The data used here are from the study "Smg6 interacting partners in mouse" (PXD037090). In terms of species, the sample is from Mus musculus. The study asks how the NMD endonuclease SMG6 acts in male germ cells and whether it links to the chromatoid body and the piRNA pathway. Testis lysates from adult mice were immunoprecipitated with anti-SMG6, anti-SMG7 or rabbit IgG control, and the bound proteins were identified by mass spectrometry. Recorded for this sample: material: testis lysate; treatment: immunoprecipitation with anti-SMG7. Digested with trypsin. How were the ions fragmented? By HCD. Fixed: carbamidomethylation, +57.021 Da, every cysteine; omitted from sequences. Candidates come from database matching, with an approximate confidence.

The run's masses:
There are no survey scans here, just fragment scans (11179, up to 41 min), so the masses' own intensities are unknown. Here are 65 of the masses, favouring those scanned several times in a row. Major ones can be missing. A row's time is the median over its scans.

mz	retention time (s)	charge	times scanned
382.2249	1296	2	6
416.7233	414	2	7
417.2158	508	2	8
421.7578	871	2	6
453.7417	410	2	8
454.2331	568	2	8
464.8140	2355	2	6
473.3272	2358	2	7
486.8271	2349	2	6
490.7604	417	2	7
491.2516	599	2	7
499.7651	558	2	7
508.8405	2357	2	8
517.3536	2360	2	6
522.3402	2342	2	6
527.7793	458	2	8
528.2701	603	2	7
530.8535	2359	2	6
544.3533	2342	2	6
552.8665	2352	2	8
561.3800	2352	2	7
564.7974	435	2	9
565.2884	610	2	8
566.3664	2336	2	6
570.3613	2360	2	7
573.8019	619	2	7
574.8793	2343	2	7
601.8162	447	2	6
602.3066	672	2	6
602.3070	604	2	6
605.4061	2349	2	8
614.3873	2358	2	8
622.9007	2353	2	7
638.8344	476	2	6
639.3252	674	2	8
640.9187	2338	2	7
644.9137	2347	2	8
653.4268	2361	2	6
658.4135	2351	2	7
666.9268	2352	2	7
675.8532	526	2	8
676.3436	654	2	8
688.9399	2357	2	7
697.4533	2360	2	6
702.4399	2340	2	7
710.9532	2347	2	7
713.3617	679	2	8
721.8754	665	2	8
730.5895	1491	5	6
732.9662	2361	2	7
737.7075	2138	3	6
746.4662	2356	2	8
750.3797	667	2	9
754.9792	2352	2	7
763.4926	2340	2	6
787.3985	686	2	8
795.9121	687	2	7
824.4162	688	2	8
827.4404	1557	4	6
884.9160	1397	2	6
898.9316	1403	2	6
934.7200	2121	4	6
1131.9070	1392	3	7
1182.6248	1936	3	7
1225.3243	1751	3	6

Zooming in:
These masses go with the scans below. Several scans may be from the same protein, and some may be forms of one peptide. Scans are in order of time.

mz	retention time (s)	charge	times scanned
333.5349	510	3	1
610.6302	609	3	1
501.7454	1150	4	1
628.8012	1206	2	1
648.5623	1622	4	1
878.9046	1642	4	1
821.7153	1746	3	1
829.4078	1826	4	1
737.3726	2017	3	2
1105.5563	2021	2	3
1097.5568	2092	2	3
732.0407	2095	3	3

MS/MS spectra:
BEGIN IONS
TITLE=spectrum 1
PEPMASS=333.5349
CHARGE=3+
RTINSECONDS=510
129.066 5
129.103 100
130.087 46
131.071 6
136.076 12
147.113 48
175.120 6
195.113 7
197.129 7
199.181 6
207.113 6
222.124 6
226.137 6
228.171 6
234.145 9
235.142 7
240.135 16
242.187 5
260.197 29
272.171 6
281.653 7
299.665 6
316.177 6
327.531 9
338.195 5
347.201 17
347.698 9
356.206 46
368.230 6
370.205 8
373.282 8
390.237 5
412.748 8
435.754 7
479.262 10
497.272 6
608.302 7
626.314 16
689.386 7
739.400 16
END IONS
Fragment assignments: [(147.113, "y1 +K"), (260.197, "y2 +L"), (373.282, "y3 +I"), (240.135, "b2 +[-17.0265]-QK"), (368.230, "b3 +K"), (497.272, "b4 +E"), (626.314, "b5 +E"), (739.400, "b6 +I"), (370.205, "b6 2+"), (129.103, "y1-H2O"), (130.087, "y1-NH3"), (242.187, "y2-H2O"), (222.124, "b2-H2O"), (479.262, "b4-H2O"), (608.302, "b5-H2O"), (327.531, "p-H2O 3+")]
First choice: [-17.0265]-QKKEEILK - very strong

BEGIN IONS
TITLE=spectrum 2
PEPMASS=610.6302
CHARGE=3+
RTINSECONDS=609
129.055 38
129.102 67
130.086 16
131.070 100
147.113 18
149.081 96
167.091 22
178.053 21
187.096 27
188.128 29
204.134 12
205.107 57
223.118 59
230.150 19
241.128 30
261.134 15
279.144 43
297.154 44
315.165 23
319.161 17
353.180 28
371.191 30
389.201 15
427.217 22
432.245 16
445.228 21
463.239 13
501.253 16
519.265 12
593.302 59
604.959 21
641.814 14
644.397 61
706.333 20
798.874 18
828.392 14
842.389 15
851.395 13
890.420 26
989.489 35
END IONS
Fragment assignments: [(147.113, "y1 +K"), (641.814, "b10 2+"), (706.333, "b11 2+ +E"), (798.874, "b13 2+ +QG"), (842.389, "b14 2+ +S"), (129.102, "y1-H2O"), (130.086, "y1-NH3"), (604.959, "p-NH3 3+")]
First choice: YRVFNTTERDEQGSK - strong

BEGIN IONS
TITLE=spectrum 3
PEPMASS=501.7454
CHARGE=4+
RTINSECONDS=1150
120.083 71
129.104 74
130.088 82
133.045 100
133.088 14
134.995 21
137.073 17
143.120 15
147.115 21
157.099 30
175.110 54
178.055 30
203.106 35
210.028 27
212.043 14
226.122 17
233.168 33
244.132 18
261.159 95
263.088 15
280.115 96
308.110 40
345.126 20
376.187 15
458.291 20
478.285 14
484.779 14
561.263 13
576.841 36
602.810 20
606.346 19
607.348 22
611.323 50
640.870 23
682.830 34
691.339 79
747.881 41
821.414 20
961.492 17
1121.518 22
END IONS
Fragment assignments: [(147.115, "y1 +K"), (261.159, "y2 +N"), (376.187, "y3 +D"), (611.323, "y10 2+"), (691.339, "y11 2+ +C"), (747.881, "y12 2+ +I"), (821.414, "y13 2+ +F"), (203.106, "b2 +TT"), (129.104, "y1-H2O"), (130.088, "y1-NH3"), (244.132, "y2-NH3"), (602.810, "y10-NH3 2+"), (682.830, "y11-NH3 2+"), (345.126, "b3-H2O"), (175.110, "a2"), (280.115, "int(CF-CO)"), (308.110, "int(CF)"), (120.083, "imm. F"), (133.045, "imm. C(cam)")]
First choice: TTCFICGLERDKFDNK - strong

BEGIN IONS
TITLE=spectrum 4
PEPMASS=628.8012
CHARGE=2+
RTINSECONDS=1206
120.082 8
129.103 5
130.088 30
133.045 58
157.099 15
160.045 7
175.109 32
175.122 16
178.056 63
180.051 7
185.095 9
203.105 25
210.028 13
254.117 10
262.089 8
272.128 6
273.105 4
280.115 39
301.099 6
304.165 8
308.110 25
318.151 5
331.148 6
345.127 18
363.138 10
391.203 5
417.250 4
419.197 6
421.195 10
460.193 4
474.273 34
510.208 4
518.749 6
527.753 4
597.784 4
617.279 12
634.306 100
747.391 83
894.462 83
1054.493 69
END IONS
Fragment assignments: [(175.122, "y1 +R"), (304.165, "y2 +E"), (417.250, "y3 +L"), (474.273, "y4 +G"), (634.306, "y5 +C"), (747.391, "y6 +I"), (894.462, "y7 +F"), (1054.493, "y8 +C"), (527.753, "y8 2+"), (203.105, "b2 +TT"), (363.138, "b3 +C"), (510.208, "b4 +F"), (617.279, "y5-NH3"), (518.749, "y8-H2O 2+"), (185.095, "b2-H2O"), (345.127, "b3-H2O"), (175.109, "a2"), (262.089, "int(TC)"), (280.115, "int(CF-CO)"), (308.110, "int(CF)"), (331.148, "int(ICG)"), (421.195, "int(CFI)"), (460.193, "int(CGLE)"), (120.082, "imm. F"), (133.045, "imm. C(cam)")]
First choice: TTCFICGLER - strong

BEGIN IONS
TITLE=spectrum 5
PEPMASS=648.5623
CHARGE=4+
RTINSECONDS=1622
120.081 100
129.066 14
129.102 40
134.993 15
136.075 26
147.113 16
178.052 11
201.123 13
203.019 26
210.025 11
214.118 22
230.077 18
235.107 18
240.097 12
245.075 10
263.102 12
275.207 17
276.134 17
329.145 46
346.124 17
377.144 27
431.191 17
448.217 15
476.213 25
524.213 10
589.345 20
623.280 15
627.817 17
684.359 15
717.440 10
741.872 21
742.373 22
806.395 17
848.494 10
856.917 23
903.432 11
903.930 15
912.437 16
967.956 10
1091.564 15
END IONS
Fragment assignments: [(147.113, "y1 +K"), (275.207, "y2 +K"), (589.345, "y4 +WQ"), (717.440, "y5 +K"), (1091.564, "y8 +NEM"), (627.817, "y9 2+ +Y"), (684.359, "y10 2+ +L"), (741.872, "y11 2+ +D"), (806.395, "y12 2+ +E"), (856.917, "y13 2+ +T"), (214.118, "b2 +VN"), (329.145, "b3 +D"), (476.213, "b4 +F"), (623.280, "b5 +F"), (129.102, "y1-H2O"), (912.437, "y14-NH3 2+"), (448.217, "a4"), (230.077, "int(ND)"), (235.107, "int(DF-CO)"), (245.075, "int(ED)"), (263.102, "int(DF)"), (276.134, "int(FQ)"), (346.124, "int(TED)"), (377.144, "int(NDF)"), (524.213, "int(NDFF)"), (120.081, "imm. F"), (136.075, "imm. Y"), (742.373, "y11 2+ M+1")]
First choice: VNDFFQQTEDLYNEMKWQKK - very strong

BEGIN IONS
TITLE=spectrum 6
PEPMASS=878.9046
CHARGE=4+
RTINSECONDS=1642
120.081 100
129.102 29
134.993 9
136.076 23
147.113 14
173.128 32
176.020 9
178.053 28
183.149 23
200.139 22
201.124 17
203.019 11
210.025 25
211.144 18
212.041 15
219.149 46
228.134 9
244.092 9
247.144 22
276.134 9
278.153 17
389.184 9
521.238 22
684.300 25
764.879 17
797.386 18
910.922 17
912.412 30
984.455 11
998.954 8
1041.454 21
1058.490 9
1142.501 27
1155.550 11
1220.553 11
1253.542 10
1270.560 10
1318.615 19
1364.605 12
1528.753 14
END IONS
Fragment assignments: [(147.113, "y1 +K"), (278.153, "y2 +M"), (521.238, "y4 +NE"), (684.300, "y5 +Y"), (797.386, "y6 +L"), (912.412, "y7 +D"), (1041.454, "y8 +E"), (1142.501, "y9 +T"), (1270.560, "y10 +Q"), (247.144, "b2 +VF"), (1220.553, "b10"), (1364.605, "b12 +GS"), (910.922, "b16 2+"), (984.455, "b17 2+ +F"), (129.102, "y1-H2O"), (389.184, "y3-H2O"), (1253.542, "y10-NH3"), (219.149, "a2"), (244.092, "int(NE)"), (276.134, "int(FQ)"), (120.081, "imm. F"), (136.076, "imm. Y")]
First choice: VFNTTERDEQGSKVNDFFQQTEDLYNEMK - very strong

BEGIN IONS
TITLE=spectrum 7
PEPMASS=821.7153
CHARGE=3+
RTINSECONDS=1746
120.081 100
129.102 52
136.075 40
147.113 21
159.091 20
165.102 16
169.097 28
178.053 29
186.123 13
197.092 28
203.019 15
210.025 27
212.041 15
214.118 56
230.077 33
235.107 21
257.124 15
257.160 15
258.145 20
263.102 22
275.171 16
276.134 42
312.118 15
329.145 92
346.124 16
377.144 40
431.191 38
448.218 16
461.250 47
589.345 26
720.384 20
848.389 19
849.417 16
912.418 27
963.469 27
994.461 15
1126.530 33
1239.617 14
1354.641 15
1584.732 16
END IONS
Relative to scan 5, the neutral mass is about 128.10 Da lighter. The peaks in common include scan 5's b2, b3 and y1. Shifted by that mass: scan 5's y4 to 461.250 (y3 here), y5 to 589.345 (y4 here), y8 to 963.469 (y7 here).
Fragment assignments: [(147.113, "y1 +K"), (275.171, "y2 +Q"), (461.250, "y3 +W"), (589.345, "y4 +K"), (720.384, "y5 +M"), (963.469, "y7 +NE"), (1126.530, "y8 +Y"), (1239.617, "y9 +L"), (1354.641, "y10 +D"), (1584.732, "y12 +TE"), (994.461, "y15 2+ +FQQ"), (214.118, "b2 +VN"), (329.145, "b3 +D"), (129.102, "y1-H2O"), (257.160, "y2-H2O"), (258.145, "y2-NH3"), (848.389, "y13-NH3 2+"), (912.418, "y14-NH3 2+"), (197.092, "b2-NH3"), (312.118, "b3-NH3"), (186.123, "a2"), (230.077, "int(ND)"), (235.107, "int(DF-CO)"), (257.124, "int(QQ)"), (263.102, "int(DF)"), (276.134, "int(FQ)"), (346.124, "int(TED)"), (377.144, "int(NDF)"), (120.081, "imm. F"), (136.075, "imm. Y"), (159.091, "imm. W")]
First choice: VNDFFQQTEDLYNEMKWQK - very strong

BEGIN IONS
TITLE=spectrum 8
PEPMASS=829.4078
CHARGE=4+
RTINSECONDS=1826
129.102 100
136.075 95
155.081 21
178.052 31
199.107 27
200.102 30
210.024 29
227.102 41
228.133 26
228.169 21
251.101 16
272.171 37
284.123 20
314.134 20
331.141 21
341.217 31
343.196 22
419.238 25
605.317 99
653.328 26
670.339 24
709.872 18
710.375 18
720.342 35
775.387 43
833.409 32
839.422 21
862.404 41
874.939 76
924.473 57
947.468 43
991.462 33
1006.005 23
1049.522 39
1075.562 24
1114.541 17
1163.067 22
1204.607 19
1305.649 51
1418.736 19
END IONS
Fragment assignments: [(272.171, "y2 +PR"), (419.238, "y3 +F"), (605.317, "y4 +W"), (720.342, "y5 +D"), (947.468, "y7 +NL"), (1075.562, "y8 +K"), (1204.607, "y9 +E"), (1305.649, "y10 +T"), (653.328, "y10 2+"), (1418.736, "y11 +I"), (709.872, "y11 2+"), (775.387, "y12 2+ +M"), (839.422, "y13 2+ +Q"), (874.939, "y14 2+ +A"), (924.473, "y15 2+ +V"), (1006.005, "y16 2+ +Y"), (1049.522, "y17 2+ +S"), (228.169, "b2 +VK"), (343.196, "b3 +D"), (670.339, "b6 +PTE"), (991.462, "b9 +YTG"), (155.081, "int(GP)"), (199.107, "int(PT)"), (200.102, "int(AQ)"), (227.102, "int(PE)"), (228.133, "int(NL)"), (251.101, "int(SY)"), (284.123, "int(GPE)"), (314.134, "int(DPT)"), (331.141, "int(AQM)"), (136.075, "imm. Y"), (710.375, "y11 2+ M+1")]
First choice: VKDPTEYTGPESYVAQMITEKNLDWFPR - very strong

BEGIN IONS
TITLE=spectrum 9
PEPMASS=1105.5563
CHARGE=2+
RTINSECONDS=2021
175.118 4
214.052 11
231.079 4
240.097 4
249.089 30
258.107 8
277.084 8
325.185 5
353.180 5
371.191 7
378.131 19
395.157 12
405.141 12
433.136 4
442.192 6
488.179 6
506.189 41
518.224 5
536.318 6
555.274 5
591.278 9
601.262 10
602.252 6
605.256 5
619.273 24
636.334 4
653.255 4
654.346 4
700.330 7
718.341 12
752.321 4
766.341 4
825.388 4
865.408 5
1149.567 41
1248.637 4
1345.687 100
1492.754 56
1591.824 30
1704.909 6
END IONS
Fragment assignments: [(175.118, "y1 +R"), (536.318, "y4 +FLT"), (825.388, "y6 +CE"), (1149.567, "y9 +PNI"), (1248.637, "y10 +V"), (1345.687, "y11 +P"), (1492.754, "y12 +F"), (1591.824, "y13 +V"), (1704.909, "y14 +I"), (249.089, "b2 +TM[+15.9949]"), (378.131, "b3 +E"), (506.189, "b4 +Q"), (619.273, "b5 +I"), (718.341, "b6 +V"), (865.408, "b7 +F"), (231.079, "b2-H2O"), (442.192, "b4-CH4SO"), (488.179, "b4-H2O"), (555.274, "b5-CH4SO"), (601.262, "b5-H2O"), (602.252, "b5-NH3"), (654.346, "b6-CH4SO"), (700.330, "b6-H2O"), (591.278, "a5"), (240.097, "int(EQ-H2O)"), (258.107, "int(EQ)"), (277.084, "int(M[+15.9949]E)"), (325.185, "int(PNI)"), (353.180, "int(EQI-H2O)"), (371.191, "int(EQI)"), (405.141, "int(M[+15.9949]EQ)"), (518.224, "int(M[+15.9949]EQI)")]
First choice: TM[+15.9949]EQIVFPVPNICEFLTR - very strong

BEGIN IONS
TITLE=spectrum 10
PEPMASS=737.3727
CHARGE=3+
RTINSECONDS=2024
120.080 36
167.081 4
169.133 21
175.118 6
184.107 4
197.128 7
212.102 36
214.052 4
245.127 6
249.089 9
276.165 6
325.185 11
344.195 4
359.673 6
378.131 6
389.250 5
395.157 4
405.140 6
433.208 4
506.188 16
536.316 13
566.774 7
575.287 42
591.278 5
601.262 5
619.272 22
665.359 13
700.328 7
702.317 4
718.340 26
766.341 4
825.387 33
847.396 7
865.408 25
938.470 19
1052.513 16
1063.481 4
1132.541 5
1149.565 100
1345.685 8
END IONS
The same neutral mass as scan 9, in a different charge state and at about the same time. Recurring here: that scan's b5, b6, b7, y1, y4, y6, y9 and y11.
Fragment assignments: [(175.118, "y1 +R"), (276.165, "y2 +T"), (389.250, "y3 +L"), (536.316, "y4 +F"), (665.359, "y5 +E"), (825.387, "y6 +C"), (938.470, "y7 +I"), (1052.513, "y8 +N"), (1149.565, "y9 +P"), (575.287, "y9 2+"), (1345.685, "y11 +PV"), (249.089, "b2 +TM[+15.9949]"), (378.131, "b3 +E"), (506.188, "b4 +Q"), (619.272, "b5 +I"), (718.340, "b6 +V"), (865.408, "b7 +F"), (1132.541, "y9-NH3"), (566.774, "y9-NH3 2+"), (601.262, "b5-H2O"), (700.328, "b6-H2O"), (847.396, "b7-H2O"), (591.278, "a5"), (169.133, "int(PV-CO)"), (184.107, "int(PN-CO)"), (197.128, "int(PV)"), (212.102, "int(PN)"), (245.127, "int(FP)"), (325.185, "int(PNI)"), (344.195, "int(VFP)"), (405.140, "int(M[+15.9949]EQ)"), (120.080, "imm. F")]
First choice: TM[+15.9949]EQIVFPVPNICEFLTR - very strong

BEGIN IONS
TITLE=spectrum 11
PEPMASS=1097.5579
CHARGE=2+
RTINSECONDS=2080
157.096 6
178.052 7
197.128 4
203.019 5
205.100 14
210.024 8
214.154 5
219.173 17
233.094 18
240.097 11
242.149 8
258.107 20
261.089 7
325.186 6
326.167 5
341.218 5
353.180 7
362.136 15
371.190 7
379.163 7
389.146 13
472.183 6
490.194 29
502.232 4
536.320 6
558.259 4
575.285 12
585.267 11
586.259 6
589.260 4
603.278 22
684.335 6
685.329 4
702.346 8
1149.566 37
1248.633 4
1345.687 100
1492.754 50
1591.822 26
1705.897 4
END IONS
Compared with scan 10, the neutral mass is about 16.00 Da lighter. Recurring here: that scan's y4, y9, y9 2+ and y11. Shifted by that mass: that scan's b2 to 233.094, b3 to 362.136, b4 to 490.194, b5 to 603.278, b6 to 702.346.
Fragment assignments: [(536.320, "y4"), (1149.566, "y9"), (575.285, "y9 2+"), (1248.633, "y10 +V"), (1345.687, "y11 +P"), (1492.754, "y12 +F"), (1591.822, "y13 +V"), (233.094, "b2 +TM"), (362.136, "b3 +E"), (490.194, "b4 +Q"), (603.278, "b5 +I"), (702.346, "b6 +V"), (472.183, "b4-H2O"), (585.267, "b5-H2O"), (684.335, "b6-H2O"), (205.100, "a2"), (197.128, "int(PV)"), (214.154, "int(QI-CO)"), (240.097, "int(EQ-H2O)"), (242.149, "int(QI)"), (258.107, "int(EQ)"), (261.089, "int(ME)"), (325.186, "int(PNI)"), (341.218, "int(QIV)"), (353.180, "int(EQI-H2O)"), (371.190, "int(EQI)"), (389.146, "int(MEQ)"), (502.232, "int(MEQI)")]
First choice: TMEQIVFPVPNICEFLTR - very strong

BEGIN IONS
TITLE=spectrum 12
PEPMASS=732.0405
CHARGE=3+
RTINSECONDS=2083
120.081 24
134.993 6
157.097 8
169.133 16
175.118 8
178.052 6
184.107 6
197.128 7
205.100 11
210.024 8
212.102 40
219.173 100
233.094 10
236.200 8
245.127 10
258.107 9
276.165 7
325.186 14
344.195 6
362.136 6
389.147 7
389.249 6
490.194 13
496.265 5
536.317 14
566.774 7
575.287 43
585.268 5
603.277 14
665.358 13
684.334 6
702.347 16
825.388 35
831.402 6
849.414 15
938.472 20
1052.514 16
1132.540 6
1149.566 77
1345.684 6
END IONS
Same neutral mass as scan 11, at another charge and at about the same time. Shared peaks include scan 11's b3, b4, b5, b6, y4, y9, y9 2+ and y11.
Fragment assignments: [(175.118, "y1 +R"), (276.165, "y2 +T"), (389.249, "y3 +L"), (536.317, "y4 +F"), (665.358, "y5 +E"), (825.388, "y6 +C"), (938.472, "y7 +I"), (1052.514, "y8 +N"), (1149.566, "y9 +P"), (575.287, "y9 2+"), (1345.684, "y11 +PV"), (233.094, "b2 +TM"), (362.136, "b3 +E"), (490.194, "b4 +Q"), (603.277, "b5 +I"), (702.347, "b6 +V"), (849.414, "b7 +F"), (1132.540, "y9-NH3"), (566.774, "y9-NH3 2+"), (585.268, "b5-H2O"), (684.334, "b6-H2O"), (831.402, "b7-H2O"), (205.100, "a2"), (169.133, "int(PV-CO)"), (184.107, "int(PN-CO)"), (197.128, "int(PV)"), (212.102, "int(PN)"), (245.127, "int(FP)"), (258.107, "int(EQ)"), (325.186, "int(PNI)"), (344.195, "int(VFP)"), (389.147, "int(MEQ)"), (120.081, "imm. F")]
First choice: TMEQIVFPVPNICEFLTR - very strong

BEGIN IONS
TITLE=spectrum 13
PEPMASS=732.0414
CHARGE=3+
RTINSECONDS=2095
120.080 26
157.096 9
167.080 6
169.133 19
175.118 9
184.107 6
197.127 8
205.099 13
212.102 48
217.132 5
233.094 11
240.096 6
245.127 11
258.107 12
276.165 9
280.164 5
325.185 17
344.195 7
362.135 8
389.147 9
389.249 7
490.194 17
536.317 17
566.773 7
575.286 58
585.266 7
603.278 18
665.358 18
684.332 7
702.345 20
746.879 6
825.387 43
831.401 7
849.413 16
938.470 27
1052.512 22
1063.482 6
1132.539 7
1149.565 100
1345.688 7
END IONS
Same neutral mass as scan 11, at another charge and at about the same time. Recurring here: that scan's b3, b4, b5, b6, y4, y9, y9 2+ and y11.
Fragment assignments: [(175.118, "y1 +R"), (276.165, "y2 +T"), (389.249, "y3 +L"), (536.317, "y4 +F"), (665.358, "y5 +E"), (825.387, "y6 +C"), (938.470, "y7 +I"), (1052.512, "y8 +N"), (1149.565, "y9 +P"), (575.286, "y9 2+"), (1345.688, "y11 +PV"), (746.879, "y12 2+ +F"), (233.094, "b2 +TM"), (362.135, "b3 +E"), (490.194, "b4 +Q"), (603.278, "b5 +I"), (702.345, "b6 +V"), (849.413, "b7 +F"), (1132.539, "y9-NH3"), (566.773, "y9-NH3 2+"), (585.266, "b5-H2O"), (684.332, "b6-H2O"), (831.401, "b7-H2O"), (205.099, "a2"), (169.133, "int(PV-CO)"), (184.107, "int(PN-CO)"), (197.127, "int(PV)"), (212.102, "int(PN)"), (217.132, "int(FP-CO)"), (240.096, "int(EQ-H2O)"), (245.127, "int(FP)"), (258.107, "int(EQ)"), (325.185, "int(PNI)"), (344.195, "int(VFP)"), (389.147, "int(MEQ)"), (120.080, "imm. F")]
First choice: TMEQIVFPVPNICEFLTR - very strong

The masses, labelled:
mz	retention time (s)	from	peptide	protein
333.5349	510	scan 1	[-17.0265]-QKKEEILK	Itpr2 (or a close relative)
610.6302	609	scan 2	YRVFNTTERDEQGSK	Itpr2
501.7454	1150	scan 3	TTCFICGLERDKFDNK	Itpr2 (or a close relative)
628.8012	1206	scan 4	TTCFICGLER	Itpr2 (or a close relative)
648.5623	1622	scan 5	VNDFFQQTEDLYNEMKWQKK	Itpr2
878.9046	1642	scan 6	VFNTTERDEQGSKVNDFFQQTEDLYNEMK	Itpr2
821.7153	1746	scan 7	VNDFFQQTEDLYNEMKWQK	Itpr2
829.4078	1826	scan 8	VKDPTEYTGPESYVAQMITEKNLDWFPR	Itpr2
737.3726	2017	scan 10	TM[+15.9949]EQIVFPVPNICEFLTR	Itpr2
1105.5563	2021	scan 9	TM[+15.9949]EQIVFPVPNICEFLTR	Itpr2
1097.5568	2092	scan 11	TMEQIVFPVPNICEFLTR	Itpr2
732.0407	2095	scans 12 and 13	TMEQIVFPVPNICEFLTR	Itpr2

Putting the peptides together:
- Scans 1, 2, 3, 4, 5, 6, 7, 8, 9, 10, 11, 12 and 13: 9 peptides of Inositol 1,4,5-trisphosphate-gated calcium channel ITPR2 (Itpr2, Q9Z329). These scans cover residues 2157-2174, 2178-2212, 2552-2575 and 2601-2628 of its 2701 residues. 3 of the peptides could also come from a close relative.